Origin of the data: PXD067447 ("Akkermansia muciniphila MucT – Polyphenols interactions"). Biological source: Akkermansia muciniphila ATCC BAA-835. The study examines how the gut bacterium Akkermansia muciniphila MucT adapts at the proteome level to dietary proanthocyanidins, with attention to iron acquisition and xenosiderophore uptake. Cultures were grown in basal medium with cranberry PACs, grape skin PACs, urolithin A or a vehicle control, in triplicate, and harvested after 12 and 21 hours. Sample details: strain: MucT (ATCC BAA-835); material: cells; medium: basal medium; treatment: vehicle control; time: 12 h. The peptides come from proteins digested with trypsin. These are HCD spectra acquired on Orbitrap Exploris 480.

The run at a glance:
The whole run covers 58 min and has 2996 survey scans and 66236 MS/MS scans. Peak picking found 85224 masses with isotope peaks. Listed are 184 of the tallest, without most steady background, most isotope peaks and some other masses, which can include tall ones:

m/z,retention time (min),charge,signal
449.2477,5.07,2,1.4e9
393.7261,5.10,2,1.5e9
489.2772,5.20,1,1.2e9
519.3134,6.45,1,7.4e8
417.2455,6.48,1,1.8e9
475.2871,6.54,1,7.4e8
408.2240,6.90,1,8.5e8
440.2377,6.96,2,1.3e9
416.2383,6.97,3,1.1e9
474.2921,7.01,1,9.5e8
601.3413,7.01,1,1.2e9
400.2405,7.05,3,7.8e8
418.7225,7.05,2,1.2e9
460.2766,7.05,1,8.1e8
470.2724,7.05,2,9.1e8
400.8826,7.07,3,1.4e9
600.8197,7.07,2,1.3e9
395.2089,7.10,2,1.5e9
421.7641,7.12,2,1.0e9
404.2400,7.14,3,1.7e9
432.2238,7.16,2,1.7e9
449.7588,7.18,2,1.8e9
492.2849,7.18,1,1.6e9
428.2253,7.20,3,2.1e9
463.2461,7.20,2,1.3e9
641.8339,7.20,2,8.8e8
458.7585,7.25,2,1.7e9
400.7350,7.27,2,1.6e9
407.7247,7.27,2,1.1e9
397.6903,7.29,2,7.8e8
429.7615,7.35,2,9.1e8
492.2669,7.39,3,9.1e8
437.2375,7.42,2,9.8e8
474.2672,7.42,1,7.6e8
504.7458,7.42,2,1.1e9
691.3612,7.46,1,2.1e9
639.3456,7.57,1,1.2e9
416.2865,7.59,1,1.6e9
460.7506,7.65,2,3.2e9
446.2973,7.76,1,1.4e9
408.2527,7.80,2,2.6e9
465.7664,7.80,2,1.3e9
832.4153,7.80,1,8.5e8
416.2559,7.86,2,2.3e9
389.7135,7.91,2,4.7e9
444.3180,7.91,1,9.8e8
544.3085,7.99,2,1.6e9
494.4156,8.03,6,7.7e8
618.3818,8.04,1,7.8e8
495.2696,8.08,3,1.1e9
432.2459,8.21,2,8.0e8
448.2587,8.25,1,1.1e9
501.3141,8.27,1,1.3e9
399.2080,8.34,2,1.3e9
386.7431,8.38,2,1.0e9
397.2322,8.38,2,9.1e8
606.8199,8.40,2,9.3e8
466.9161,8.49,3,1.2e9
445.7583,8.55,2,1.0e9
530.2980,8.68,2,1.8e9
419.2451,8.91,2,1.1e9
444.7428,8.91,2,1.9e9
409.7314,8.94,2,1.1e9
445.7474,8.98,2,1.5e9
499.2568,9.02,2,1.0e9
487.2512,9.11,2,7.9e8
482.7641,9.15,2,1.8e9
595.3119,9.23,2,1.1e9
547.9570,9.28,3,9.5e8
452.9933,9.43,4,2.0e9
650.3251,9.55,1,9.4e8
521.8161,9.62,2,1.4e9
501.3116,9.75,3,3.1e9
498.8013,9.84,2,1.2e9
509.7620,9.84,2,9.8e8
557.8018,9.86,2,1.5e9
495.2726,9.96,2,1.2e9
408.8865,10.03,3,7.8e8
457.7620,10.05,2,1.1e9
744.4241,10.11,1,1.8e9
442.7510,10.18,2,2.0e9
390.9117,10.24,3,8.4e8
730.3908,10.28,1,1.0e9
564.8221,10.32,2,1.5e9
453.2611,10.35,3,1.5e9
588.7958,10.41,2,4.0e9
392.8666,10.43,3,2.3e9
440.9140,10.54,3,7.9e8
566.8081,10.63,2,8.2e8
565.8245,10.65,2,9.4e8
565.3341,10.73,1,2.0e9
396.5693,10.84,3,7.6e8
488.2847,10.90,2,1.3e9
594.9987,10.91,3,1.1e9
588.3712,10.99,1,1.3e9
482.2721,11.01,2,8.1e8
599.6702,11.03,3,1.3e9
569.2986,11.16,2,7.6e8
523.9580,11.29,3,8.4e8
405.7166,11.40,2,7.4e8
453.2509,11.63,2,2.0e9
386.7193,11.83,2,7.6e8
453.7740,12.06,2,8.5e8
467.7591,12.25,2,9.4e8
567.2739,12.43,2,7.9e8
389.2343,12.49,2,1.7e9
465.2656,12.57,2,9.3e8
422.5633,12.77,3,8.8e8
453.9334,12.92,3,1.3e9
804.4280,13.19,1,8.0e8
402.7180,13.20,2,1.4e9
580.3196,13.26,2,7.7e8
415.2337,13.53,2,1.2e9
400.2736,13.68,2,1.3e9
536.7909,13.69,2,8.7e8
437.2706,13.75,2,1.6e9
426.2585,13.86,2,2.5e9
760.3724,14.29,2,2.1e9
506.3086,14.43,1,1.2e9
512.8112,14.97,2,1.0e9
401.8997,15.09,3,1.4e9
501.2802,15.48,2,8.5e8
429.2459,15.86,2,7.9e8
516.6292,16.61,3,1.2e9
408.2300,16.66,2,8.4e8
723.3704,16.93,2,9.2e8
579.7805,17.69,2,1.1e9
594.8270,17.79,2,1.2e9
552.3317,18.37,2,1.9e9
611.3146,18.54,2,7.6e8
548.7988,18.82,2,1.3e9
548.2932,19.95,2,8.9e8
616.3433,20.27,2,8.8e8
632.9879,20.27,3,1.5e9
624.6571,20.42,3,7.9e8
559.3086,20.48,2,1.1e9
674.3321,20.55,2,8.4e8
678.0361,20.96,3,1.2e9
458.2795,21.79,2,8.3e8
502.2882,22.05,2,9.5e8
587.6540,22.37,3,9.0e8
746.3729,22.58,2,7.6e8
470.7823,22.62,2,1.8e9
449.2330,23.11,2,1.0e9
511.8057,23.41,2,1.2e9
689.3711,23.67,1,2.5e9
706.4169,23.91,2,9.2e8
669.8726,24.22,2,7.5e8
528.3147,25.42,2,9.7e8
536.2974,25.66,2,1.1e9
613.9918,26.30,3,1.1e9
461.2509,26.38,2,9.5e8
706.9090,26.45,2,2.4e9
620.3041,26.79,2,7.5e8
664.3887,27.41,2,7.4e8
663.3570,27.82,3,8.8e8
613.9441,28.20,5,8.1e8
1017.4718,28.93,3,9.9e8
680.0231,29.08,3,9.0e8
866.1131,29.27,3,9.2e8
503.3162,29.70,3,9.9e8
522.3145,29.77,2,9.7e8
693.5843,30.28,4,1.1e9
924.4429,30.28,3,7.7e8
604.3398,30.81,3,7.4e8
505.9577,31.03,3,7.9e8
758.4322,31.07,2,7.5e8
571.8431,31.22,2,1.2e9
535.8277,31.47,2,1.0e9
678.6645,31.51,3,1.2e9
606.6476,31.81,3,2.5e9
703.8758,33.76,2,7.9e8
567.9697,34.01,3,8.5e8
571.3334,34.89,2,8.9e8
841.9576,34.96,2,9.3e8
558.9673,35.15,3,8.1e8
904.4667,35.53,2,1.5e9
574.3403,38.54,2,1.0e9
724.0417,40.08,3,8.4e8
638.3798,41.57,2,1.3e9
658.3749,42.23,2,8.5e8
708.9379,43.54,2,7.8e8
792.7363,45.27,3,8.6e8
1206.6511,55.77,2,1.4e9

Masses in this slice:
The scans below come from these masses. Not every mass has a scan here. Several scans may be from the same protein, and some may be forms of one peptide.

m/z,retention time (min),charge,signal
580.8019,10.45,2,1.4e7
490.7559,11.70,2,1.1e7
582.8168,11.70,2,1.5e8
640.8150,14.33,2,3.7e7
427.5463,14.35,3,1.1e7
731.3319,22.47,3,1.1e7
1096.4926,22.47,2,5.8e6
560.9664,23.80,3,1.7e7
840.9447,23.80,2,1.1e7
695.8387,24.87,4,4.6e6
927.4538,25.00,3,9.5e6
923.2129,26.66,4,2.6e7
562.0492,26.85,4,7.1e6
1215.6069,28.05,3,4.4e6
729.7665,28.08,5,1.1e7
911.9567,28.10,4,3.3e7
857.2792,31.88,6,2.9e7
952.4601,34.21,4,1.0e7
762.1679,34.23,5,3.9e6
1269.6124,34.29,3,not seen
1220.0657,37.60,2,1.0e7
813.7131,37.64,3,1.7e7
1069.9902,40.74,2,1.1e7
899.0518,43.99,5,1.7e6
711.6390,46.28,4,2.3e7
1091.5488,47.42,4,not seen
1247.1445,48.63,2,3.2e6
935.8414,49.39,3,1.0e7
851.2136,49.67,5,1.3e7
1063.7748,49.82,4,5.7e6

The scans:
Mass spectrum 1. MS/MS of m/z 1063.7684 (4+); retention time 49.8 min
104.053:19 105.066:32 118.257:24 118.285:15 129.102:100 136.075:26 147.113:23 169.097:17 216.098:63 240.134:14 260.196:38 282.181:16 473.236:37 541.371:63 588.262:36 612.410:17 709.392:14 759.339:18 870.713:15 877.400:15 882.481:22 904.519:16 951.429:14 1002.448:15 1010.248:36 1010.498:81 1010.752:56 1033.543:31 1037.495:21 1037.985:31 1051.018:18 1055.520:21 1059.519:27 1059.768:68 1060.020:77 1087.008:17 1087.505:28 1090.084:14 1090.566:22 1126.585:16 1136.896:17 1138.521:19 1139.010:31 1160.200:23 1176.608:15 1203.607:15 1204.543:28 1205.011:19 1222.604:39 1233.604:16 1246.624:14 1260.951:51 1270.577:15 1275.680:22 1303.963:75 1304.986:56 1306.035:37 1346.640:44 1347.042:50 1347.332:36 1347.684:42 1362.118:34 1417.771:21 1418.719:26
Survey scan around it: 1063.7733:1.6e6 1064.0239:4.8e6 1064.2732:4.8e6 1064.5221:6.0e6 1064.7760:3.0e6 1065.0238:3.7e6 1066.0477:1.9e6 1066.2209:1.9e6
Candidates:
#1 SQKEDGSIFNRGMSSYNTAVCMMALLAANKEEYAPAILK (90%)
Source protein: Cycloartenol synthase-like protein (Amuc_0525, B2UNZ3)
Identified fragments: [(104.053, "imm. M"), (129.102, "y1-H2O"), (136.075, "imm. Y"), (147.113, "y1"), (216.098, "b2"), (240.134, "internal APA"), (260.196, "y2"), (282.181, "internal PAI"), (473.236, "b4"), (541.371, "y5"), (588.262, "b5"), (612.410, "y6"), (709.392, "y13^2"), (759.339, "b21^3"), (904.519, "y8"), (951.429, "b17^2"), (1033.543, "y9"), (1059.519, "precursor-NH3^4"), (1059.768, "precursor-NH3^4 isotope"), (1060.020, "precursor-NH3^4 2nd isotope"), (1087.008, "b20^2"), (1087.505, "b20^2 isotope"), (1090.084, "y20^2"), (1138.521, "b21^2"), (1275.680, "y11"), (1417.771, "y13")]

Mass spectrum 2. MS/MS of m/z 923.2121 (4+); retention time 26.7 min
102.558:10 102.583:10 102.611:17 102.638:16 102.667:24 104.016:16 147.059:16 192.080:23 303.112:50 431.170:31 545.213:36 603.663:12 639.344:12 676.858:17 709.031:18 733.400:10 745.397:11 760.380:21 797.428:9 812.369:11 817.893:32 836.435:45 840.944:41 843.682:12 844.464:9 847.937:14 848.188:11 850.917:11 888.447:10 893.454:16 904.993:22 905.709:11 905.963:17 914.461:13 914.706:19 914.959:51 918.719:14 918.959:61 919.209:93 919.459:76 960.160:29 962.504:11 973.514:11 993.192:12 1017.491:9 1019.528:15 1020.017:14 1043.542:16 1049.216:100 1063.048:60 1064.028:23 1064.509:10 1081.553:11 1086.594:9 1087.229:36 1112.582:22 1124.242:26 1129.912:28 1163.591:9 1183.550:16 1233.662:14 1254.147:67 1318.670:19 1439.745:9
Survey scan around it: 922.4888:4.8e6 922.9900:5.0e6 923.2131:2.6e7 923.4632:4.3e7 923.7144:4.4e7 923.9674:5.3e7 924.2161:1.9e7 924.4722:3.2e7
Candidates:
#1 C(pam)QQNPAVNKEPWVSNDKSQLGGFVYRPGVSSAR (75%)
Source protein: Cycloartenol synthase-like protein (Amuc_0525, B2UNZ3), if the peptide is right
Identified fragments: [(147.059, "a1"), (303.112, "b2"), (431.170, "b3"), (545.213, "b4"), (603.663, "y17^3"), (639.344, "y12-H2O^2"), (676.858, "y13^2"), (709.031, "y20^3"), (733.400, "y14^2"), (797.428, "y15^2"), (812.369, "b7"), (817.893, "b14-H2O^2"), (836.435, "y23^3"), (840.944, "y16^2"), (904.993, "y17^2"), (918.719, "precursor-H2O^4"), (918.959, "precursor-NH3^4"), (919.209, "precursor-NH3^4 isotope"), (919.459, "precursor-NH3^4 2nd isotope"), (960.160, "y26^3"), (962.504, "y18^2"), (993.192, "y27^3"), (1019.528, "y19^2"), (1049.216, "y29^3"), (1063.048, "y20^2"), (1087.229, "y30^3"), (1112.582, "y21^2"), (1129.912, "y31^3"), (1183.550, "b10"), (1254.147, "y23^2"), (1318.670, "y24^2"), (1439.745, "y26^2")]

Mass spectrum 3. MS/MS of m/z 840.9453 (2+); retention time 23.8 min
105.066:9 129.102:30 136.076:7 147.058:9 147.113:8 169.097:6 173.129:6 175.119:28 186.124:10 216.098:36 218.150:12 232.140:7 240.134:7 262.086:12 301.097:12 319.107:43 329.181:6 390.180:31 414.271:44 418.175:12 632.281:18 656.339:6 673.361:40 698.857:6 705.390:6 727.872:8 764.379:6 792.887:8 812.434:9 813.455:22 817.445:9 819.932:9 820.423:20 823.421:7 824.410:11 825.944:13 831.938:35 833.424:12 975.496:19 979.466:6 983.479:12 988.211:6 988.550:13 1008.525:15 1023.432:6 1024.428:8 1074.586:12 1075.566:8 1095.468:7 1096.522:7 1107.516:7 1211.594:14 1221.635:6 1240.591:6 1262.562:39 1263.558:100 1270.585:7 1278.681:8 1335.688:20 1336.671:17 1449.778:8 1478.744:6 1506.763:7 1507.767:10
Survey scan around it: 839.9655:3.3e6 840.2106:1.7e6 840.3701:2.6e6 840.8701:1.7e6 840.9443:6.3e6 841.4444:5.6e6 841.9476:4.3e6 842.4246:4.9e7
Candidates:
#1 SQLGGFVYRPGVSSAR (90%)
Source protein: Cycloartenol synthase-like protein (Amuc_0525, B2UNZ3)
Identified fragments: [(136.076, "imm. Y"), (175.119, "y1"), (216.098, "b2"), (329.181, "b3"), (656.339, "y7-NH3"), (673.361, "y7"), (812.434, "y8-NH3"), (831.938, "precursor-H2O^2"), (975.496, "y9-NH3"), (1008.525, "b9"), (1221.635, "y11-NH3"), (1335.688, "y13-NH3"), (1506.763, "b15"), (1507.767, "b15 isotope")]

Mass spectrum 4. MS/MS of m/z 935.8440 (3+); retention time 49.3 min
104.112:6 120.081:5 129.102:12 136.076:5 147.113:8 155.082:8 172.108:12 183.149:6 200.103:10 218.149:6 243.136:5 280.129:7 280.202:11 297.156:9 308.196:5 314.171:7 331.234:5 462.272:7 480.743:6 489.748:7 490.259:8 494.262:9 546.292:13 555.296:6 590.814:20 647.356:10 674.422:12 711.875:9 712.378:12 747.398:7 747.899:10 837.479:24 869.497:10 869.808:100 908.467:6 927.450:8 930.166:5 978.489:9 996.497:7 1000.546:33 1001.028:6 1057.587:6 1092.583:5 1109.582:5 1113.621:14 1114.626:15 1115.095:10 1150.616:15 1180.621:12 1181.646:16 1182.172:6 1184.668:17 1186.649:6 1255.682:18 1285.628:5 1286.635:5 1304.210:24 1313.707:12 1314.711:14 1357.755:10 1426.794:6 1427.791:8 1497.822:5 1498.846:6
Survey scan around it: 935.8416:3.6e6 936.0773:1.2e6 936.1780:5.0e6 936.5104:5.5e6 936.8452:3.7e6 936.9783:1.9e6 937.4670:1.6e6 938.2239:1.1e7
Candidates:
#1 QAPPIADLSNTSLALEAIYYSQKLAK (99%)
Source protein: Cycloartenol synthase-like protein (Amuc_0525, B2UNZ3)
Identified fragments: [(129.102, "y1-H2O"), (136.076, "imm. Y"), (147.113, "y1"), (172.108, "a2"), (200.103, "b2"), (218.149, "y2"), (280.129, "b3-NH3"), (297.156, "b3"), (308.196, "internal PPI"), (314.171, "internal ALE"), (331.234, "y3"), (494.262, "internal PPIAD"), (674.422, "y6"), (837.479, "y7"), (930.166, "precursor-NH3^3"), (1000.546, "y8"), (1113.621, "y9"), (1114.626, "y9 isotope"), (1184.668, "y10"), (1313.707, "y11"), (1314.711, "y11 isotope"), (1426.794, "y12"), (1427.791, "y12 isotope"), (1497.822, "y13")]

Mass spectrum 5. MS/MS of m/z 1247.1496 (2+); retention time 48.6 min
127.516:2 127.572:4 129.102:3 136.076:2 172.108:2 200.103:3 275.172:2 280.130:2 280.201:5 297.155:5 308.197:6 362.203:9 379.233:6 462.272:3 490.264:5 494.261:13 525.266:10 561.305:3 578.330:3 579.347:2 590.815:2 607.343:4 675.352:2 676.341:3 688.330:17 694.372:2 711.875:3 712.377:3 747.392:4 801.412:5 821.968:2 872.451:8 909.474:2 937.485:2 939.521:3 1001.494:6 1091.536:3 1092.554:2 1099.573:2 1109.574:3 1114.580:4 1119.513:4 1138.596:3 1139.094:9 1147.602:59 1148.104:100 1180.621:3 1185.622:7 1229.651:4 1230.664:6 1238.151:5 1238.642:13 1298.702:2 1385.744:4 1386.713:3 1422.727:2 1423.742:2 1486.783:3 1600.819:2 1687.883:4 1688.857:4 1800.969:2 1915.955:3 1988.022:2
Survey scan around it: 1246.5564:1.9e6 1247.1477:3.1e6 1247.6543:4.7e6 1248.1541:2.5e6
Against scan 4, the neutral mass is about 312.23 Da lighter. Shared peaks include that scan's b2 and b3. Moved by the same mass: scan 4's y6 to 362.203 (y3 here), y7 to 525.266 (y4 here), y8 to 688.330 (y5 here), y9 to 801.412 (y6 here), y10 to 872.451 (y7 here).
Candidates:
#1 QAPPIADLSNTSLALEAIYYSQK (99%)
Source protein: Cycloartenol synthase-like protein (Amuc_0525, B2UNZ3)
Identified fragments: [(129.102, "y1-H2O"), (136.076, "imm. Y"), (172.108, "a2"), (200.103, "b2"), (275.172, "y2"), (280.130, "b3-NH3"), (297.155, "b3"), (308.197, "internal PPI"), (362.203, "y3"), (379.233, "internal APPI"), (490.264, "b5-NH3"), (494.261, "internal PPIAD"), (525.266, "y4"), (561.305, "b6-NH3"), (578.330, "b6"), (607.343, "internal PPIADL"), (675.352, "b7-H2O"), (688.330, "y5"), (801.412, "y6"), (872.451, "y7"), (1001.494, "y8"), (1091.536, "b11-NH3"), (1114.580, "y9"), (1138.596, "y21-H2O^2"), (1139.094, "y21-NH3^2"), (1147.602, "y21^2"), (1148.104, "y21^2 isotope"), (1185.622, "y10"), (1238.151, "precursor-H2O^2"), (1238.642, "precursor-NH3^2"), (1298.702, "y11"), (1385.744, "y12"), (1486.783, "y13"), (1600.819, "y14"), (1915.955, "y17")]

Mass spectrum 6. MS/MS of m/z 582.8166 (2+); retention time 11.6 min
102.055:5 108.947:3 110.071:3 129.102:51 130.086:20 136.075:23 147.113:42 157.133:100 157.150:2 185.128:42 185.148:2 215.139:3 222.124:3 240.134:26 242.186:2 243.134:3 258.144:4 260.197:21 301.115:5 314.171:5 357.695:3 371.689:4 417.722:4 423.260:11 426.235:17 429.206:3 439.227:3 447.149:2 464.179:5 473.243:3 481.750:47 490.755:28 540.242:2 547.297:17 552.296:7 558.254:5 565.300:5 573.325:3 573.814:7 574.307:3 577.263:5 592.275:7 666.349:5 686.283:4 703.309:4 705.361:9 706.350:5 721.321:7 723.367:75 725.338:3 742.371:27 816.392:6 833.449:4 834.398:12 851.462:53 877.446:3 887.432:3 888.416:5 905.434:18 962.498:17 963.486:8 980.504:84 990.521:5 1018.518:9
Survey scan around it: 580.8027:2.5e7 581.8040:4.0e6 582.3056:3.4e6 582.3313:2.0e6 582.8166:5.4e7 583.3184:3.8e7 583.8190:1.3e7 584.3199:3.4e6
Candidates:
#1 AIEKGNEYLK (99%)
Source protein: Cycloartenol synthase-like protein (Amuc_0525, B2UNZ3)
Identified fragments: [(102.055, "imm. E"), (129.102, "y1-H2O"), (130.086, "y1-NH3"), (136.075, "imm. Y"), (147.113, "y1"), (157.133, "a2"), (185.128, "b2"), (215.139, "internal IE-CO"), (240.134, "internal EK-H2O"), (242.186, "y2-H2O"), (243.134, "internal IE"), (258.144, "internal EK"), (260.197, "y2"), (301.115, "internal GNE"), (314.171, "b3"), (371.689, "b7^2"), (417.722, "y7-NH3^2"), (423.260, "y3"), (426.235, "y7^2"), (429.206, "internal EKGN"), (464.179, "internal GNEY"), (481.750, "y8-H2O^2"), (490.755, "y8^2"), (547.297, "y9^2"), (573.814, "precursor-H2O^2"), (574.307, "precursor-NH3^2"), (666.349, "y5"), (705.361, "y6-H2O"), (723.367, "y6"), (742.371, "b7"), (833.449, "y7-H2O"), (851.462, "y7"), (877.446, "a8"), (887.432, "b8-H2O"), (888.416, "b8-NH3"), (905.434, "b8"), (962.498, "y8-H2O"), (980.504, "y8"), (990.521, "a9"), (1018.518, "b9")]

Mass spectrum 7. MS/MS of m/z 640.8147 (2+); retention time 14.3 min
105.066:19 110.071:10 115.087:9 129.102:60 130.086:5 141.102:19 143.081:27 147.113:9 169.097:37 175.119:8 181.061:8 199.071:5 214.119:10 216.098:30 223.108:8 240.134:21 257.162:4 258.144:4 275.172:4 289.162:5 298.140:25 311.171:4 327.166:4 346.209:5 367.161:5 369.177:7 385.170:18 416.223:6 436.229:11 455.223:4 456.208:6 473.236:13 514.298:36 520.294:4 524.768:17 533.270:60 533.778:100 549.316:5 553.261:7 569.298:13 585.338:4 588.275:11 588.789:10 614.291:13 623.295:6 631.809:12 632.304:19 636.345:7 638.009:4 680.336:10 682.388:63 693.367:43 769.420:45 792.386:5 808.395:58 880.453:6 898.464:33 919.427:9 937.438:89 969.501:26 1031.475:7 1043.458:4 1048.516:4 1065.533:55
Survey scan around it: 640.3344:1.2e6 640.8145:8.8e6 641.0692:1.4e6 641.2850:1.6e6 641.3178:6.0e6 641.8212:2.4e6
Candidates:
#1 SQKEDGSIFNR (99%)
Source protein: Cycloartenol synthase-like protein (Amuc_0525, B2UNZ3)
Identified fragments: [(175.119, "y1"), (199.071, "b2-NH3"), (216.098, "b2"), (240.134, "internal GSI-H2O"), (258.144, "internal GSI"), (289.162, "y2"), (327.166, "b3-NH3"), (436.229, "y3"), (455.223, "b4-H2O"), (456.208, "b4-NH3"), (473.236, "b4"), (533.270, "y9^2"), (549.316, "y4"), (588.789, "y10-NH3^2"), (631.809, "precursor-H2O^2"), (632.304, "precursor-NH3^2"), (636.345, "y5"), (693.367, "y6"), (808.395, "y7"), (919.427, "y8-H2O"), (937.438, "y8"), (1065.533, "y9")]

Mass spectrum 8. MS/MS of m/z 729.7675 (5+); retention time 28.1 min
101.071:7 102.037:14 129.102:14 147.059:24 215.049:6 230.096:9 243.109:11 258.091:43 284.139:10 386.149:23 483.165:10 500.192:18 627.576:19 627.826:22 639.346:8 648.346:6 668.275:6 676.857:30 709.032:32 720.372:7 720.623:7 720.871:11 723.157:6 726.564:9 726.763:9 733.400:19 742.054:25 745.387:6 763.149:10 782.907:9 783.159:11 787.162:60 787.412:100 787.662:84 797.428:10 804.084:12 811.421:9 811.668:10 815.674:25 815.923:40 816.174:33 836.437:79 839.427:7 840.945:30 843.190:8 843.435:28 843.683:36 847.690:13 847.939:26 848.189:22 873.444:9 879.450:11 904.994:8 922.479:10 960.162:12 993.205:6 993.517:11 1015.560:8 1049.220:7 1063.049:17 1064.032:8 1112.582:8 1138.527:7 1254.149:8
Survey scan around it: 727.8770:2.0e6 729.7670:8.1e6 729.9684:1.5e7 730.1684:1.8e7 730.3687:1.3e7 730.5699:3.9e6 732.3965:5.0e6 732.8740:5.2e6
Candidates:
#1 (+26)-CQQNPAVNKEPWVSNDKSQLGGFVYRPGVSSAR (85%)
Source protein: Cycloartenol synthase-like protein (Amuc_0525, B2UNZ3)
Identified fragments: [(101.071, "imm. Q"), (102.037, "a1"), (230.096, "a2"), (258.091, "b2"), (386.149, "b3"), (483.165, "b4-NH3"), (500.192, "b4"), (639.346, "y12-H2O^2"), (648.346, "y12^2"), (668.275, "b6"), (676.857, "y13^2"), (709.032, "y20^3"), (733.400, "y14^2"), (742.054, "y21^3"), (797.428, "y15^2"), (804.084, "y22^3"), (836.437, "y23^3"), (840.945, "y16^2"), (879.450, "y24^3"), (904.994, "y17^2"), (960.162, "y26^3"), (1049.220, "y29^3"), (1063.049, "y20^2"), (1112.582, "y21^2"), (1138.527, "b10"), (1254.149, "y23^2")]

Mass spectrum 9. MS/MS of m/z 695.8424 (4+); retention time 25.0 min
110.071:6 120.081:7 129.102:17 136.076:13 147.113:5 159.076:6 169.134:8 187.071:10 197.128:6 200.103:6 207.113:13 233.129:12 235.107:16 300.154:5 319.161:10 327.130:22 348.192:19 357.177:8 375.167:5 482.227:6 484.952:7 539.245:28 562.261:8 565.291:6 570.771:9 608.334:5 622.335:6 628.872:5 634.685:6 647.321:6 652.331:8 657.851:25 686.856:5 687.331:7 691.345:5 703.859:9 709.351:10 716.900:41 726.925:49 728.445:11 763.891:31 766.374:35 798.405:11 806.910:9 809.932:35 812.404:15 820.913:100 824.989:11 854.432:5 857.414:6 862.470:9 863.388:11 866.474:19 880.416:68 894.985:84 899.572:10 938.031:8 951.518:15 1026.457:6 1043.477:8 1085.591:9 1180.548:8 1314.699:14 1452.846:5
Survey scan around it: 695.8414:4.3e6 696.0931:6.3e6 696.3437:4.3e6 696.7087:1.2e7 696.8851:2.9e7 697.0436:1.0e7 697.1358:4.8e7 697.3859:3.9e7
Candidates:
#1 AYLIKQQNHFAPDNPYNGGIGYGDK (99%)
Source protein: Cycloartenol synthase-like protein (Amuc_0525, B2UNZ3)
Identified fragments: [(110.071, "imm. H"), (120.081, "imm. F"), (129.102, "y1-H2O"), (136.076, "imm. Y"), (147.113, "y1"), (207.113, "a2"), (235.107, "b2"), (319.161, "y3"), (327.130, "internal PDN"), (348.192, "b3"), (375.167, "internal NPY"), (482.227, "y4"), (539.245, "y5"), (562.261, "y11-NH3^2"), (570.771, "y11^2"), (622.335, "b10^2"), (652.331, "y6"), (657.851, "b11^2"), (691.345, "b18^3"), (709.351, "y7"), (763.891, "b13^2"), (766.374, "y8"), (812.404, "b14-NH3^2"), (820.913, "b14^2"), (863.388, "y9-NH3"), (880.416, "y9"), (1026.457, "y10-NH3"), (1043.477, "y10"), (1314.699, "b11")]
Probably co-isolated: DALGLGEPHIEEVPTQKVR/3 at m/z 696.71, with b2 187.071, b3 300.154, b4 357.177, y6 728.445, y9 1085.591

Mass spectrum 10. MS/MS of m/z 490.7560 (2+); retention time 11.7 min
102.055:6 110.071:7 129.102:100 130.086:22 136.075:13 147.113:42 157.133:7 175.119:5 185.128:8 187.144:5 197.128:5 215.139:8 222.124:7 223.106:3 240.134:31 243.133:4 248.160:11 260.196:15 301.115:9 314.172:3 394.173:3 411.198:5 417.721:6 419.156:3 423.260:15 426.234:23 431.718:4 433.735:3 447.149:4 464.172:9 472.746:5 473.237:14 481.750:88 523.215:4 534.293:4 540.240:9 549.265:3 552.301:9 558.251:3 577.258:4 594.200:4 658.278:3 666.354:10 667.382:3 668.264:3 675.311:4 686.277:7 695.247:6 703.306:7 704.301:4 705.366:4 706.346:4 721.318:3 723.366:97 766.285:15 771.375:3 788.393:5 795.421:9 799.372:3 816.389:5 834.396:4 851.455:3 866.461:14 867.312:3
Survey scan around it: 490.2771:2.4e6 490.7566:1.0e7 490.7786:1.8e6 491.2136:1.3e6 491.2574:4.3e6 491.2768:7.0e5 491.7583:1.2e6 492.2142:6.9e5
Against scan 6, this peptide measures about 184.12 Da lighter. The two peak together, so the shorter may have broken off the longer in the ion source. The peaks in common include scan 6's y1, y2, y3, y6, y7 and y7^2. Shifted by that mass: scan 6's b7 to 558.251 (b5 here), b8 to 721.318 (b6 here), b9 to 834.396 (b7 here).
Candidates:
#1 EKGNEYLK (99%)
Source protein: Cycloartenol synthase-like protein (Amuc_0525, B2UNZ3)
Identified fragments: [(102.055, "a1"), (129.102, "y1-H2O"), (130.086, "y1-NH3"), (136.075, "imm. Y"), (147.113, "y1"), (240.134, "b2-H2O"), (260.196, "y2"), (301.115, "internal GNE"), (411.198, "b4-H2O"), (417.721, "y7-NH3^2"), (423.260, "y3"), (426.234, "y7^2"), (481.750, "precursor-H2O^2"), (534.293, "y4-H2O"), (540.240, "b5-H2O"), (552.301, "y4"), (558.251, "b5"), (703.306, "b6-H2O"), (706.346, "y6-NH3"), (721.318, "b6"), (723.366, "y6"), (816.389, "b7-H2O"), (834.396, "b7"), (851.455, "y7")]

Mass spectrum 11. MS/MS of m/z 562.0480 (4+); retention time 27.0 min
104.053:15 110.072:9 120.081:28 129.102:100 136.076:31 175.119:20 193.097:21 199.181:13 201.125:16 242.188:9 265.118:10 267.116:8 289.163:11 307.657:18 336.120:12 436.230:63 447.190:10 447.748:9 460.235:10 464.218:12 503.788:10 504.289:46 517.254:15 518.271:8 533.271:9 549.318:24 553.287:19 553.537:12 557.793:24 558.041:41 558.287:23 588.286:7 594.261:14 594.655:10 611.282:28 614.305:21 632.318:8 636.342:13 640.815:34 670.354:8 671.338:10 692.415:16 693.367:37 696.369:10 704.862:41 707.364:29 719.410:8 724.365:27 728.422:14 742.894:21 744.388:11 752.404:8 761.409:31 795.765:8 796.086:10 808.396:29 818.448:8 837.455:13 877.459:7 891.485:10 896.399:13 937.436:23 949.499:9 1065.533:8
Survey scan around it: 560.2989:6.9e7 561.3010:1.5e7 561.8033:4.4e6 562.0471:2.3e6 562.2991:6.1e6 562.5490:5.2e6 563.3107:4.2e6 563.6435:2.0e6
Against scan 7, this peptide measures about 964.55 Da heavier. The peaks in common include scan 7's y3, y4, y5, y6, y7, y8, y9 and y9^2.
Candidates:
#1 KGYDFILKSQKEDGSIFNR (99%)
Source protein: Cycloartenol synthase-like protein (Amuc_0525, B2UNZ3)
Identified fragments: [(120.081, "imm. F"), (136.076, "imm. Y"), (175.119, "y1"), (201.125, "internal SI"), (242.188, "internal LK"), (289.163, "y2"), (336.120, "internal GYD"), (436.230, "y3"), (447.190, "b4-NH3"), (464.218, "b4"), (518.271, "b13^3"), (533.271, "y9^2"), (549.318, "y4"), (557.793, "precursor-NH3^4"), (558.041, "precursor-NH3^4 isotope"), (558.287, "precursor-NH3^4 2nd isotope"), (588.286, "y10-H2O^2"), (594.261, "b5-NH3"), (594.655, "y15^3"), (611.282, "b5"), (636.342, "y5"), (640.815, "y11^2"), (693.367, "y6"), (696.369, "a6"), (704.862, "y12^2"), (724.365, "b6"), (752.404, "y13-H2O^2"), (761.409, "y13^2"), (808.396, "y7"), (837.455, "b7"), (891.485, "y15^2"), (937.436, "y8"), (1065.533, "y9")]

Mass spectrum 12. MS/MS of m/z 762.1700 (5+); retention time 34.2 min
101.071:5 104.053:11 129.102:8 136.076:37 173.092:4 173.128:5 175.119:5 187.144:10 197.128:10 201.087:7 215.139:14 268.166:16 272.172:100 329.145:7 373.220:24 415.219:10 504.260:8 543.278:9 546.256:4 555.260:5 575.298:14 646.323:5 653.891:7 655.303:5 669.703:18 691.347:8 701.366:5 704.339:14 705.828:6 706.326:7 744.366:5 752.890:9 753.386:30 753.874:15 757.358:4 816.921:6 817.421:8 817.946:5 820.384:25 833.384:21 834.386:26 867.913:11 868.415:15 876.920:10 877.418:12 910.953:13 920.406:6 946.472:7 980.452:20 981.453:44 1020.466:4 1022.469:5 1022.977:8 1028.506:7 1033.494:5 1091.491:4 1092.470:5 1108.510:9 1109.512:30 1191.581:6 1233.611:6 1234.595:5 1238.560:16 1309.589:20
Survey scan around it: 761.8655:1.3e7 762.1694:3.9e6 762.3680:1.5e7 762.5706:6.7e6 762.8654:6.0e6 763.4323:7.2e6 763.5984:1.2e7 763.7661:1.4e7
Candidates:
#1 SAAFDKAEPPKAYGSMTYAGMQSLIYANVDKNDPR (90%)
Source protein: Cycloartenol synthase-like protein (Amuc_0525, B2UNZ3)
Identified fragments: [(101.071, "imm. Q"), (104.053, "imm. M"), (136.076, "imm. Y"), (175.119, "y1"), (272.172, "y2"), (329.145, "internal NVD"), (691.347, "b7"), (744.366, "y6"), (752.890, "y13^2"), (816.921, "y14^2"), (817.421, "y14^2 isotope"), (820.384, "b8"), (867.913, "b17-H2O^2"), (868.415, "b17-NH3^2"), (876.920, "b17^2"), (877.418, "b17^2 isotope"), (910.953, "y16^2"), (946.472, "y17^2"), (1022.469, "b20^2"), (1022.977, "b20^2 isotope"), (1028.506, "y9"), (1191.581, "y10")]
Probably co-isolated: LTAEQFEEAMTPR/2 at m/z 761.87, with b2 215.139, y3 373.220, b4 415.219, y4 504.260, b5 543.278, y5 575.298, y6 704.339, y7 833.384, y8 980.452, y9 1108.510

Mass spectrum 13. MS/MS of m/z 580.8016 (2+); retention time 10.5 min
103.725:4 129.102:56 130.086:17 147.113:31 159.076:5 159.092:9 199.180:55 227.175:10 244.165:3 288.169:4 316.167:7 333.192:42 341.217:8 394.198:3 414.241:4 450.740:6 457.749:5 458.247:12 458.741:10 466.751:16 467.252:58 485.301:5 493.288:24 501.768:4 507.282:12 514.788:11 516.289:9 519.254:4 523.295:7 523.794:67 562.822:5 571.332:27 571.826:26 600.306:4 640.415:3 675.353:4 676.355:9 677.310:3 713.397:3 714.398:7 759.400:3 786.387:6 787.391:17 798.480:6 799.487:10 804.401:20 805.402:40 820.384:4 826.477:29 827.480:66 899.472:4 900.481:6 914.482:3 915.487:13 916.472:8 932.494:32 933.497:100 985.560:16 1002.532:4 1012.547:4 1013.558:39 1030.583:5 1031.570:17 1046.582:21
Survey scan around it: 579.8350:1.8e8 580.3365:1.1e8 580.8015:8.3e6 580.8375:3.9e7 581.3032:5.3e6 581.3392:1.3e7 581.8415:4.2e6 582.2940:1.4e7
Candidates:
#1 SAAFDKAEPPK (90%)
Source protein: Cycloartenol synthase-like protein (Amuc_0525, B2UNZ3)
Identified fragments: [(129.102, "y1-H2O"), (130.086, "y1-NH3"), (147.113, "y1"), (159.076, "b2"), (244.165, "y2"), (341.217, "y3"), (501.768, "y9^2"), (523.295, "y5-H2O"), (820.384, "b8"), (1002.532, "y9")]
Probably co-isolated: LLKERGEWK/2 at m/z 579.84, with b2 227.175, y2 333.192, y4 519.254, b5 640.415, y5 675.353, y6 804.401, b7 826.477, y7 932.494

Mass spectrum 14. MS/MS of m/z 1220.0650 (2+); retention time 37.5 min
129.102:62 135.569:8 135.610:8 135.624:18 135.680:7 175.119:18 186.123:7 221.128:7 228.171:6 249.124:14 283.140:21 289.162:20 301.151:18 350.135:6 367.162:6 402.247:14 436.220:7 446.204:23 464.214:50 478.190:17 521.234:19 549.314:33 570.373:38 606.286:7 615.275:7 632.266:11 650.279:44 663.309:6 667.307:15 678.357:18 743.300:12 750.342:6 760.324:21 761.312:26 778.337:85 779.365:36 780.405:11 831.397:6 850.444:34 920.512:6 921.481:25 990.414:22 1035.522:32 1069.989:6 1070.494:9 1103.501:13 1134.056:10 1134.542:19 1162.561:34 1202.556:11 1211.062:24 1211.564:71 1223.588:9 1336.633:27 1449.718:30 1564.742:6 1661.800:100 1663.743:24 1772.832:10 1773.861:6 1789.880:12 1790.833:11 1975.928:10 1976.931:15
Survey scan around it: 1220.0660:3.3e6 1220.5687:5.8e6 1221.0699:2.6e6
Candidates:
#1 DGKYGEQPDLDWNAATEFINR (99%)
Source protein: Cycloartenol synthase-like protein (Amuc_0525, B2UNZ3)
Identified fragments: [(175.119, "y1"), (186.123, "internal GK"), (283.140, "b3-H2O"), (289.162, "y2"), (301.151, "b3"), (350.135, "internal YGE"), (402.247, "y3"), (436.220, "a4"), (446.204, "b4-H2O"), (464.214, "b4"), (478.190, "internal YGEQ"), (521.234, "b5"), (549.314, "y4"), (632.266, "b6-H2O"), (650.279, "b6"), (678.357, "y5"), (750.342, "a7"), (760.324, "b7-H2O"), (761.312, "b7-NH3"), (778.337, "b7"), (831.397, "y14^2"), (850.444, "y7"), (921.481, "y8"), (990.414, "b9"), (1035.522, "y9"), (1069.989, "y18^2"), (1070.494, "y18^2 isotope"), (1103.501, "b10"), (1162.561, "y20^2"), (1211.062, "precursor-H2O^2"), (1211.564, "precursor-NH3^2"), (1336.633, "y11"), (1449.718, "y12"), (1564.742, "y13"), (1661.800, "y14"), (1772.832, "y15-NH3"), (1975.928, "y17"), (1976.931, "y17 isotope")]

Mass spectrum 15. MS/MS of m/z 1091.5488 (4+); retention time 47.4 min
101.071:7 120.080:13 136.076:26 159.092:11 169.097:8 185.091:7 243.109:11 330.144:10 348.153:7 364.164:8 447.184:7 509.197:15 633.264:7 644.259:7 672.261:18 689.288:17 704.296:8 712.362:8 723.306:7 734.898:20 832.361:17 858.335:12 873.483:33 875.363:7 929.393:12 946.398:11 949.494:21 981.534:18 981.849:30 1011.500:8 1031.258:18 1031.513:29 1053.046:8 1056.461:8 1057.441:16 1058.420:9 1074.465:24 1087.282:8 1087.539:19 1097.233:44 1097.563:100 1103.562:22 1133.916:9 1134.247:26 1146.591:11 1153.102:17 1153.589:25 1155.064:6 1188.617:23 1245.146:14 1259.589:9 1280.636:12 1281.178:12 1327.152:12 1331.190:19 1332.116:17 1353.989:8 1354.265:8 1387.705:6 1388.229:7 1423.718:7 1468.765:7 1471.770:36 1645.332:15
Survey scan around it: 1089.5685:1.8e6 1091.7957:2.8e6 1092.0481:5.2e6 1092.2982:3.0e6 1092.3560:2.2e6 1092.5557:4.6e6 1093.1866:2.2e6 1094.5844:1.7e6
Candidates:
#1 QNPEGYWAQPSYPALTALAVTAYMRDPANQGKPVPEYIR (90%)
Source protein: Cycloartenol synthase-like protein (Amuc_0525, B2UNZ3)
Identified fragments: [(101.071, "a1"), (136.076, "imm. Y"), (159.092, "imm. W"), (169.097, "internal PA"), (185.091, "internal PS"), (243.109, "b2"), (330.144, "internal PSY-H2O"), (348.153, "internal PSY"), (447.184, "internal PEGY"), (509.197, "b5-NH3"), (633.264, "internal PEGYW"), (672.261, "b6-NH3"), (689.288, "b6"), (734.898, "y13^2"), (858.335, "b7-NH3"), (873.483, "y7"), (875.363, "b7"), (929.393, "b8-NH3"), (946.398, "b8"), (981.534, "y27^3"), (1053.046, "y18^2"), (1056.461, "b9-H2O"), (1057.441, "b9-NH3"), (1074.465, "b9"), (1087.282, "precursor-NH3^4"), (1087.539, "precursor-NH3^4 isotope"), (1097.233, "y30^3"), (1097.563, "y30^3 isotope"), (1103.562, "y19^2"), (1153.102, "y20^2"), (1188.617, "y21^2"), (1245.146, "y22^2"), (1331.190, "y24^2"), (1468.765, "y13"), (1471.770, "y27^2"), (1645.332, "y30^2")]

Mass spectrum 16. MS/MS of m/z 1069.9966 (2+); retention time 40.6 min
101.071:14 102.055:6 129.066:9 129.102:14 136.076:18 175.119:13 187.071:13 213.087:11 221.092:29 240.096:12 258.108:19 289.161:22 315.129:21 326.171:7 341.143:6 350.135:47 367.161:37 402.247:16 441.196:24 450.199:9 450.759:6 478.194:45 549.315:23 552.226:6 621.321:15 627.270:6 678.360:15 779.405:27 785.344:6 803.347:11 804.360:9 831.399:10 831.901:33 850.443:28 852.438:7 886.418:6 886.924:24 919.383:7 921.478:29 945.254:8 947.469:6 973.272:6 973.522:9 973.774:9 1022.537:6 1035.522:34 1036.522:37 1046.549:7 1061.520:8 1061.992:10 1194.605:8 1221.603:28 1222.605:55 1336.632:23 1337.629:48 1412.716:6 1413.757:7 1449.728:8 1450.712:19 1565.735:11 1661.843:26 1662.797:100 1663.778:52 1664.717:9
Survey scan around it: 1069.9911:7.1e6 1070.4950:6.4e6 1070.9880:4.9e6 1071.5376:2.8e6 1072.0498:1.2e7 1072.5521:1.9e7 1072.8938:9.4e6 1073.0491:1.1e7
Relative to scan 14, the neutral mass is about 300.14 Da lighter. The peaks in common include that scan's y3, y4, y5, y7, y8, y9, y11 and y14^2. Shifted by that mass: scan 14's b5 to 221.092 (b2 here), b6 to 350.135 (b3 here), b7 to 478.194 (b4 here).
Candidates:
#1 YGEQPDLDWNAATEFINR (99%)
Source protein: Cycloartenol synthase-like protein (Amuc_0525, B2UNZ3)
Identified fragments: [(101.071, "imm. Q"), (102.055, "imm. E"), (136.076, "imm. Y"), (175.119, "y1"), (221.092, "b2"), (289.161, "y2"), (315.129, "internal GEQ"), (326.171, "internal PDL"), (341.143, "internal QPD"), (350.135, "b3"), (402.247, "y3"), (441.196, "internal PDLD"), (450.199, "a4"), (478.194, "b4"), (549.315, "y4"), (678.360, "y5"), (779.405, "y6"), (785.344, "b7-H2O"), (831.399, "y14^2"), (850.443, "y7"), (886.418, "y15-H2O^2"), (886.924, "y15-NH3^2"), (921.478, "y8"), (1035.522, "y9"), (1036.522, "y9 isotope"), (1221.603, "y10"), (1336.632, "y11")]

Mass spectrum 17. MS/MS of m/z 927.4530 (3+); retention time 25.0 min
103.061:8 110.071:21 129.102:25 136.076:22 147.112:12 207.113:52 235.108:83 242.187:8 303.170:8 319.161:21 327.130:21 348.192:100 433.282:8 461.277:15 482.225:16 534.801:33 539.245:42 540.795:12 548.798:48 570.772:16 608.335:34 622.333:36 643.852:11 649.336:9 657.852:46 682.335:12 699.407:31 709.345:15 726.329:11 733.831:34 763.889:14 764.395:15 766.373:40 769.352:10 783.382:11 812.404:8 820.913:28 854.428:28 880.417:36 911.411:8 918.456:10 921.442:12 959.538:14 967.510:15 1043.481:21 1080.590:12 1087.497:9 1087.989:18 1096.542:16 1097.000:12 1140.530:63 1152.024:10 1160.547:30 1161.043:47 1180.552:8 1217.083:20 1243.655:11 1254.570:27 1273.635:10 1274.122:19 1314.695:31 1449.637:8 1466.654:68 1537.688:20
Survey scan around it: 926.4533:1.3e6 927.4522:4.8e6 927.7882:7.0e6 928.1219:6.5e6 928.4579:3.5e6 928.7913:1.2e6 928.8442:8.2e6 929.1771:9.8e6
Same neutral mass as scan 9, in a different charge state and at about the same time. Recurring here: that scan's y3, y4, y5, y7, y8, y9, y10 and y11^2.
Candidates:
#1 AYLIKQQNHFAPDNPYNGGIGYGDK (99%)
Source protein: Cycloartenol synthase-like protein (Amuc_0525, B2UNZ3)
Identified fragments: [(110.071, "imm. H"), (129.102, "y1-H2O"), (136.076, "imm. Y"), (147.112, "y1"), (207.113, "a2"), (235.108, "b2"), (242.187, "internal IK"), (319.161, "y3"), (327.130, "internal PDN"), (348.192, "b3"), (433.282, "a4"), (461.277, "b4"), (482.225, "y4"), (539.245, "y5"), (548.798, "b9^2"), (570.772, "y11^2"), (622.333, "b10^2"), (649.336, "b11-NH3^2"), (657.852, "b11^2"), (709.345, "y7"), (733.831, "y14^2"), (763.889, "b13^2"), (764.395, "b13^2 isotope"), (766.373, "y8"), (769.352, "y15^2"), (812.404, "b14-NH3^2"), (820.913, "b14^2"), (880.417, "y9"), (911.411, "y17^2"), (921.442, "precursor-H2O^3"), (959.538, "b8"), (1043.481, "y10"), (1087.497, "y20-H2O^2"), (1087.989, "y20-NH3^2"), (1140.530, "y11"), (1152.024, "y21-NH3^2"), (1160.547, "y21^2"), (1161.043, "y21^2 isotope"), (1217.083, "y22^2"), (1243.655, "b10"), (1254.570, "y12"), (1273.635, "y23^2"), (1314.695, "b11"), (1449.637, "y14-NH3"), (1466.654, "y14"), (1537.688, "y15")]

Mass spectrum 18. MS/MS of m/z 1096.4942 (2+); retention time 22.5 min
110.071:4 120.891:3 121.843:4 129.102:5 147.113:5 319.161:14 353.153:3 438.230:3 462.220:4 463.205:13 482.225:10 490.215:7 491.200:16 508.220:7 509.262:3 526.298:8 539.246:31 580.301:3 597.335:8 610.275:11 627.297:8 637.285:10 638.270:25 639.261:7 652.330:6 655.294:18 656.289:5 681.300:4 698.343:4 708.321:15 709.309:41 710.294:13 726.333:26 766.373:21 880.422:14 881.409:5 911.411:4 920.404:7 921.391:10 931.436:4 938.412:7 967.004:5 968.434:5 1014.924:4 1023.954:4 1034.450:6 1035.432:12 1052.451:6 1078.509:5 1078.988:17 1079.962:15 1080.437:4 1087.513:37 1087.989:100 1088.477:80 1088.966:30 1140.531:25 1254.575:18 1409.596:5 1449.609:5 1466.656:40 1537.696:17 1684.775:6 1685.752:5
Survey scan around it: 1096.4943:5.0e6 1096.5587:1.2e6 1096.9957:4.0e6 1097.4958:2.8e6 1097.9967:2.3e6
Against scan 17, this peptide measures about 588.36 Da lighter. Recurring here: that scan's y5, y8, y9, y11, y12, y14, y15 and y17^2. Moved by the same mass: scan 17's b10 to 655.294 (b5 here), b11 to 726.333 (b6 here).
Candidates:
#1 QQNHFAPDNPYNGGIGYGDK (99%)
Source protein: Cycloartenol synthase-like protein (Amuc_0525, B2UNZ3)
Identified fragments: [(110.071, "imm. H"), (129.102, "y1-H2O"), (147.113, "y1"), (319.161, "y3"), (353.153, "b3-H2O"), (482.225, "y4"), (490.215, "b4-H2O"), (491.200, "b4-NH3"), (539.246, "y5"), (627.297, "a5"), (637.285, "b5-H2O"), (638.270, "b5-NH3"), (652.330, "y6"), (655.294, "b5"), (708.321, "b6-H2O"), (709.309, "b6-NH3"), (726.333, "b6"), (766.373, "y8"), (880.422, "y9"), (911.411, "y17^2"), (920.404, "b8-H2O"), (921.391, "b8-NH3"), (938.412, "b8"), (968.434, "y18^2"), (1014.924, "b19-NH3^2"), (1023.954, "y19-NH3^2"), (1034.450, "b9-H2O"), (1035.432, "b9-NH3"), (1052.451, "b9"), (1087.989, "precursor-NH3^2"), (1140.531, "y11"), (1254.575, "y12"), (1409.596, "b12-NH3"), (1466.656, "y14"), (1537.696, "y15")]

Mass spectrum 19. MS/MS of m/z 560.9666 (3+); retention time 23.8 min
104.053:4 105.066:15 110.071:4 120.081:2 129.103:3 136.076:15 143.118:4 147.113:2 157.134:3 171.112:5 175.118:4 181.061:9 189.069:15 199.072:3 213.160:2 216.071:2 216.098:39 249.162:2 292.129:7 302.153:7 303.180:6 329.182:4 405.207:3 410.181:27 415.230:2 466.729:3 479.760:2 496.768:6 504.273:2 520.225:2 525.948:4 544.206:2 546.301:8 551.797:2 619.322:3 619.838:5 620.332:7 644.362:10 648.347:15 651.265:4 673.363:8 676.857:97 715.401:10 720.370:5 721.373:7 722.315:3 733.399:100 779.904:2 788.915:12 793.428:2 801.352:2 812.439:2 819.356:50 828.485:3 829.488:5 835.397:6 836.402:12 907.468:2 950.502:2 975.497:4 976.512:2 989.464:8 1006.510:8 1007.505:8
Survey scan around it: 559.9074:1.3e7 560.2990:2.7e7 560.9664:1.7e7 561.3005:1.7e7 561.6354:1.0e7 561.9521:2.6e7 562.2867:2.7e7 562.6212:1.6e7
Same neutral mass as scan 3, at another charge and at about the same time. Shared peaks include that scan's b2, b3, y1 and y7.
Candidates:
#1 SQLGGFVYRPGVSSAR (99%)
Source protein: Cycloartenol synthase-like protein (Amuc_0525, B2UNZ3)
Identified fragments: [(120.081, "imm. F"), (136.076, "imm. Y"), (143.118, "internal LG-CO"), (171.112, "internal LG"), (175.118, "y1"), (199.072, "b2-NH3"), (216.098, "b2"), (329.182, "b3"), (496.768, "y9^2"), (546.301, "y10^2"), (619.838, "y11^2"), (648.347, "y12^2"), (673.363, "y7"), (676.857, "y13^2"), (733.399, "y14^2"), (788.915, "y15-NH3^2"), (812.439, "y8-NH3"), (835.397, "b8-NH3"), (975.497, "y9-NH3")]
Probably co-isolated: MGLPAMDEEK/2 at m/z 560.76, with y1 147.113, b2 189.069, b3 302.153, y4 520.225, y5 651.265, y7 819.356, y9 989.464

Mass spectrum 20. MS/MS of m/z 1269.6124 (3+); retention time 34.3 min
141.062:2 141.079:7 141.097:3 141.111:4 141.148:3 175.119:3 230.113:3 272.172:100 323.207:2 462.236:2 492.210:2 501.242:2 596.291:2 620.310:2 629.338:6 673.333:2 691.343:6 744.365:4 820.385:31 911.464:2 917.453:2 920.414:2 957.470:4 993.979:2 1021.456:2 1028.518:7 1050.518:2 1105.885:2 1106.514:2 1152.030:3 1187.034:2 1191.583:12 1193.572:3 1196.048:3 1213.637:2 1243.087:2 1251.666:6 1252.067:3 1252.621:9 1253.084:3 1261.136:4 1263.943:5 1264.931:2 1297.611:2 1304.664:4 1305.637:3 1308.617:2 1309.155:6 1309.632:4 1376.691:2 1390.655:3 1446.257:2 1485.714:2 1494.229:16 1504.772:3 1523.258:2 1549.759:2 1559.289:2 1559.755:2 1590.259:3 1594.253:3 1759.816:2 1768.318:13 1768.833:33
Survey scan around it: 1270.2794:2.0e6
The same neutral mass as scan 12, in a different charge state and at about the same time. Recurring here: that scan's b7, b8, y1, y2, y6, y9 and y10.
Candidates:
#1 SAAFDKAEPPKAYGSMTYAGMQSLIYANVDKNDPR (99%)
Source protein: Cycloartenol synthase-like protein (Amuc_0525, B2UNZ3)
Identified fragments: [(175.119, "y1"), (230.113, "b3"), (272.172, "y2"), (323.207, "internal PPK"), (462.236, "internal AFDK"), (492.210, "b5"), (501.242, "y4"), (596.291, "y10^2"), (620.310, "b6"), (629.338, "y5"), (673.333, "b7-H2O"), (691.343, "b7"), (744.365, "y6"), (820.385, "b8"), (917.453, "b9"), (957.470, "y8"), (993.979, "b19^2"), (1028.518, "y9"), (1152.030, "b22^2"), (1187.034, "b23-NH3^2"), (1191.583, "y10"), (1213.637, "b12"), (1243.087, "b24-H2O^2"), (1252.067, "b24^2"), (1263.943, "precursor-NH3^3"), (1297.611, "y23^2"), (1304.664, "y11"), (1308.617, "b25^2"), (1376.691, "b13"), (1485.714, "y27-NH3^2"), (1494.229, "y27^2"), (1504.772, "y13"), (1523.258, "b29-H2O^2"), (1549.759, "y28-H2O^2"), (1594.253, "y29^2"), (1759.816, "b33-NH3^2"), (1768.318, "b33^2"), (1768.833, "b33^2 isotope")]

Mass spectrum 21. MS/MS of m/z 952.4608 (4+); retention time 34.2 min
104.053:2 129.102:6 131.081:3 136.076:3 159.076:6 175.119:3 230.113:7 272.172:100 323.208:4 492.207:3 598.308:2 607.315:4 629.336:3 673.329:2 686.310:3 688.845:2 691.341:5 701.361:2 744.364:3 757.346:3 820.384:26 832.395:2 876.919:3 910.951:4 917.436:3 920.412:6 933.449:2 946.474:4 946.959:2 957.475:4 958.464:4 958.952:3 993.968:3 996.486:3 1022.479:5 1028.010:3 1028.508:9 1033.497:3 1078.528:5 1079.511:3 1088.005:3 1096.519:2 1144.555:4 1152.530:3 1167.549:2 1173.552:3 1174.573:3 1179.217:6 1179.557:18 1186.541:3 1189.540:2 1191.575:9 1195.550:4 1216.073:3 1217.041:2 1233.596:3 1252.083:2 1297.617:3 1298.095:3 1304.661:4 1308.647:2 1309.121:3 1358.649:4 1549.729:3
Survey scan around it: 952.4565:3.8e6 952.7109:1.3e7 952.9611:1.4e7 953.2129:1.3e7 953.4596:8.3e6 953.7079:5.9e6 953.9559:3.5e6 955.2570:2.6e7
Same neutral mass as scan 12, in a different charge state and at about the same time. Shared peaks include that scan's b20^2, y1, y2, y6, y9, y10, y16^2 and y17^2.
Candidates:
#1 SAAFDKAEPPKAYGSMTYAGMQSLIYANVDKNDPR (99%)
Source protein: Cycloartenol synthase-like protein (Amuc_0525, B2UNZ3)
Identified fragments: [(104.053, "imm. M"), (131.081, "a2"), (136.076, "imm. Y"), (159.076, "b2"), (175.119, "y1"), (230.113, "b3"), (272.172, "y2"), (323.208, "internal PPK"), (492.207, "b5"), (598.308, "b12-H2O^2"), (607.315, "b12^2"), (629.336, "y5"), (673.329, "b7-H2O"), (688.845, "b13^2"), (691.341, "b7"), (744.364, "y6"), (820.384, "b8"), (876.919, "b17^2"), (910.951, "y16^2"), (917.436, "b9"), (946.474, "y17^2"), (957.475, "y8"), (993.968, "b19^2"), (996.486, "y27^3"), (1022.479, "b20^2"), (1028.010, "y18^2"), (1028.508, "y9"), (1078.528, "y19^2"), (1088.005, "b21^2"), (1179.217, "b33^3"), (1179.557, "b33^3 isotope"), (1186.541, "b23-H2O^2"), (1191.575, "y10"), (1195.550, "b23^2"), (1216.073, "y22^2"), (1252.083, "b24^2"), (1297.617, "y23^2"), (1304.661, "y11"), (1549.729, "y28-H2O^2")]

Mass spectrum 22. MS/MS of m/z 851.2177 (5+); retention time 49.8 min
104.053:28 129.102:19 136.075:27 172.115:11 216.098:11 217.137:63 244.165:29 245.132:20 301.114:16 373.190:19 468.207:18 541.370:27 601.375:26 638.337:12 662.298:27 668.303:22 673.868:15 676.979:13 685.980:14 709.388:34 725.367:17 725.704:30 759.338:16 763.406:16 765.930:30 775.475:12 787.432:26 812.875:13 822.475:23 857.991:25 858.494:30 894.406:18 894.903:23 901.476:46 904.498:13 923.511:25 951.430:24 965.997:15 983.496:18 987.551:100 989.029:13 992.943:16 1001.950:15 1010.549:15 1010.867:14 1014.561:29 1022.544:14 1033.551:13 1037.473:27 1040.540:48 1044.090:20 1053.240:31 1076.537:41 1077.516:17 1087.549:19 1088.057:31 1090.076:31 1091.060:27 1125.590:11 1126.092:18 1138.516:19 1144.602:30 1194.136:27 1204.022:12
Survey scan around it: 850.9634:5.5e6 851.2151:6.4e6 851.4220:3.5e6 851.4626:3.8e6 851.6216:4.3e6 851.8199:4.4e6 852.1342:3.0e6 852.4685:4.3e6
The same neutral mass as scan 1, in a different charge state and at about the same time. Recurring here: scan 1's b2, b17^2, b21^2, b21^3, y5, y9, y13^2 and y20^2.
Candidates:
#1 SQKEDGSIFNRGMSSYNTAVCMMALLAANKEEYAPAILK (99%)
Source protein: Cycloartenol synthase-like protein (Amuc_0525, B2UNZ3)
Identified fragments: [(104.053, "imm. M"), (129.102, "y1-H2O"), (136.075, "imm. Y"), (216.098, "b2"), (541.370, "y5"), (668.303, "b18^3"), (673.868, "y12^2"), (709.388, "y13^2"), (759.338, "b21^3"), (765.930, "y14^2"), (775.475, "y7"), (812.875, "b15^2"), (822.475, "y15^2"), (857.991, "y16^2"), (858.494, "y16^2 isotope"), (894.406, "b16^2"), (894.903, "b16^2 isotope"), (923.511, "y17^2"), (951.430, "b17^2"), (989.029, "y18^2"), (992.943, "b18-H2O^2"), (1001.950, "b18^2"), (1033.551, "y9"), (1037.473, "b19^2"), (1040.540, "y19^2"), (1087.549, "y30^3"), (1090.076, "y20^2"), (1125.590, "y21^2"), (1126.092, "y21^2 isotope"), (1138.516, "b21^2"), (1204.022, "b22^2")]
Probably co-isolated: MIQLDEPVLREHYAHILDLVINGEPLFPK/4 at m/z 850.71, with y2 244.165, b2 245.132, b3 373.190, y5 601.375, y7 787.432, y8 901.476, y9 1014.561

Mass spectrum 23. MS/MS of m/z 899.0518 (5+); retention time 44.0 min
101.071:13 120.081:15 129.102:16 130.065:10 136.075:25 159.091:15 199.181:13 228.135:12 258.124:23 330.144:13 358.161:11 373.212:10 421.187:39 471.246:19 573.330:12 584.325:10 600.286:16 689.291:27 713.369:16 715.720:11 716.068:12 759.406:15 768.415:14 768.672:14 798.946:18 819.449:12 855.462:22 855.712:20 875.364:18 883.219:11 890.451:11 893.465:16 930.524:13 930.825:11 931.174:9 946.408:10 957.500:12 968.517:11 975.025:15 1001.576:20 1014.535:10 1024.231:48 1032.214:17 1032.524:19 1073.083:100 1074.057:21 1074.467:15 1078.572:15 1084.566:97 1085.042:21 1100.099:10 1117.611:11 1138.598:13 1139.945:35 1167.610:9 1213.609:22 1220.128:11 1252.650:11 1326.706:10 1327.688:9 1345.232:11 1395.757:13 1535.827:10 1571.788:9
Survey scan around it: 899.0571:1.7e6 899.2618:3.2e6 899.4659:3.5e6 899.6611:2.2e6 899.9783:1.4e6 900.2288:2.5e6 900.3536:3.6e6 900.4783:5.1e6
Against scan 15, the neutral mass is about 128.06 Da heavier. Shared peaks include scan 15's b6, b7, b8 and b9. Moved by the same mass, divided by the ion's charge: scan 15's y19^2 to 1167.610 (y20^2 here), y21^2 to 1252.650 (y22^2 here), y27^2 to 1535.827 (y28^2 here), y27^3 to 1024.231 (y28^3 here).
Candidates:
#1 QNPEGYWAQPSYPALTALAVTAYMRDPANQGKPVPEYIRK (90%)
Source protein: Cycloartenol synthase-like protein (Amuc_0525, B2UNZ3)
Identified fragments: [(101.071, "a1"), (129.102, "y1-H2O"), (136.075, "imm. Y"), (159.091, "imm. W"), (421.187, "internal YWA"), (689.291, "b6"), (798.946, "y14^2"), (875.364, "b7"), (946.408, "b8"), (1001.576, "y8"), (1024.231, "y28^3"), (1074.467, "b9"), (1078.572, "y29^3"), (1139.945, "y31^3"), (1167.610, "y20^2"), (1252.650, "y22^2"), (1535.827, "y28^2")]

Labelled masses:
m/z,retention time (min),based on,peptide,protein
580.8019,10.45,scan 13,SAAFDKAEPPK,Cycloartenol synthase-like protein (B2UNZ3)
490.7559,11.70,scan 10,EKGNEYLK,Cycloartenol synthase-like protein (B2UNZ3)
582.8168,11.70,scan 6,AIEKGNEYLK,Cycloartenol synthase-like protein (B2UNZ3)
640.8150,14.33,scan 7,SQKEDGSIFNR,Cycloartenol synthase-like protein (B2UNZ3)
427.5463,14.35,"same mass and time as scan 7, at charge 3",SQKEDGSIFNR,Cycloartenol synthase-like protein (B2UNZ3)
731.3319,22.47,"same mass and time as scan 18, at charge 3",QQNHFAPDNPYNGGIGYGDK,Cycloartenol synthase-like protein (B2UNZ3)
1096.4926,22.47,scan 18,QQNHFAPDNPYNGGIGYGDK,Cycloartenol synthase-like protein (B2UNZ3)
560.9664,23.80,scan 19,SQLGGFVYRPGVSSAR,Cycloartenol synthase-like protein (B2UNZ3)
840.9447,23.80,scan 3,SQLGGFVYRPGVSSAR,Cycloartenol synthase-like protein (B2UNZ3)
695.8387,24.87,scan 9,AYLIKQQNHFAPDNPYNGGIGYGDK,Cycloartenol synthase-like protein (B2UNZ3)
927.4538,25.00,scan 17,AYLIKQQNHFAPDNPYNGGIGYGDK,Cycloartenol synthase-like protein (B2UNZ3)
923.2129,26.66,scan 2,C(pam)QQNPAVNKEPWVSNDKSQLGGFVYRPGVSSAR (uncertain),"Cycloartenol synthase-like protein (B2UNZ3), if the peptide is right"
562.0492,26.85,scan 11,KGYDFILKSQKEDGSIFNR,Cycloartenol synthase-like protein (B2UNZ3)
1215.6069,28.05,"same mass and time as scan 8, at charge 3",(+26)-CQQNPAVNKEPWVSNDKSQLGGFVYRPGVSSAR,Cycloartenol synthase-like protein (B2UNZ3)
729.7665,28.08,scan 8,(+26)-CQQNPAVNKEPWVSNDKSQLGGFVYRPGVSSAR,Cycloartenol synthase-like protein (B2UNZ3)
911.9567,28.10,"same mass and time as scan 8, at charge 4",(+26)-CQQNPAVNKEPWVSNDKSQLGGFVYRPGVSSAR,Cycloartenol synthase-like protein (B2UNZ3)
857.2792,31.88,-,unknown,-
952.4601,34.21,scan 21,SAAFDKAEPPKAYGSMTYAGMQSLIYANVDKNDPR,Cycloartenol synthase-like protein (B2UNZ3)
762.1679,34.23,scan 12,SAAFDKAEPPKAYGSMTYAGMQSLIYANVDKNDPR,Cycloartenol synthase-like protein (B2UNZ3)
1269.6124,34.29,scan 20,SAAFDKAEPPKAYGSMTYAGMQSLIYANVDKNDPR,Cycloartenol synthase-like protein (B2UNZ3)
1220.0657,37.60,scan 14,DGKYGEQPDLDWNAATEFINR,Cycloartenol synthase-like protein (B2UNZ3)
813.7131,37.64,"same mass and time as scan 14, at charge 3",DGKYGEQPDLDWNAATEFINR,Cycloartenol synthase-like protein (B2UNZ3)
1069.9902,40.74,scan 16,YGEQPDLDWNAATEFINR,Cycloartenol synthase-like protein (B2UNZ3)
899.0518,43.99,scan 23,QNPEGYWAQPSYPALTALAVTAYMRDPANQGKPVPEYIRK,Cycloartenol synthase-like protein (B2UNZ3)
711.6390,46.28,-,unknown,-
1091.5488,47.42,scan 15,QNPEGYWAQPSYPALTALAVTAYMRDPANQGKPVPEYIR,Cycloartenol synthase-like protein (B2UNZ3)
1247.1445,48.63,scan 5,QAPPIADLSNTSLALEAIYYSQK,Cycloartenol synthase-like protein (B2UNZ3)
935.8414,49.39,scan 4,QAPPIADLSNTSLALEAIYYSQKLAK,Cycloartenol synthase-like protein (B2UNZ3)
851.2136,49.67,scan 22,SQKEDGSIFNRGMSSYNTAVCMMALLAANKEEYAPAILK,Cycloartenol synthase-like protein (B2UNZ3)
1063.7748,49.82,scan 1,SQKEDGSIFNRGMSSYNTAVCMMALLAANKEEYAPAILK,Cycloartenol synthase-like protein (B2UNZ3)

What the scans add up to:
- Scans 1, 3, 4, 5, 6, 7, 8, 9, 10, 11, 12, 13, 14, 15, 16, 17, 18, 19, 20, 21, 22 and 23: 17 peptides of Cycloartenol synthase-like protein (Amuc_0525, B2UNZ3). These scans cover residues 46-55, 58-143, 146-250 and 254-288 of its 392 residues. Scan 2 may belong here too.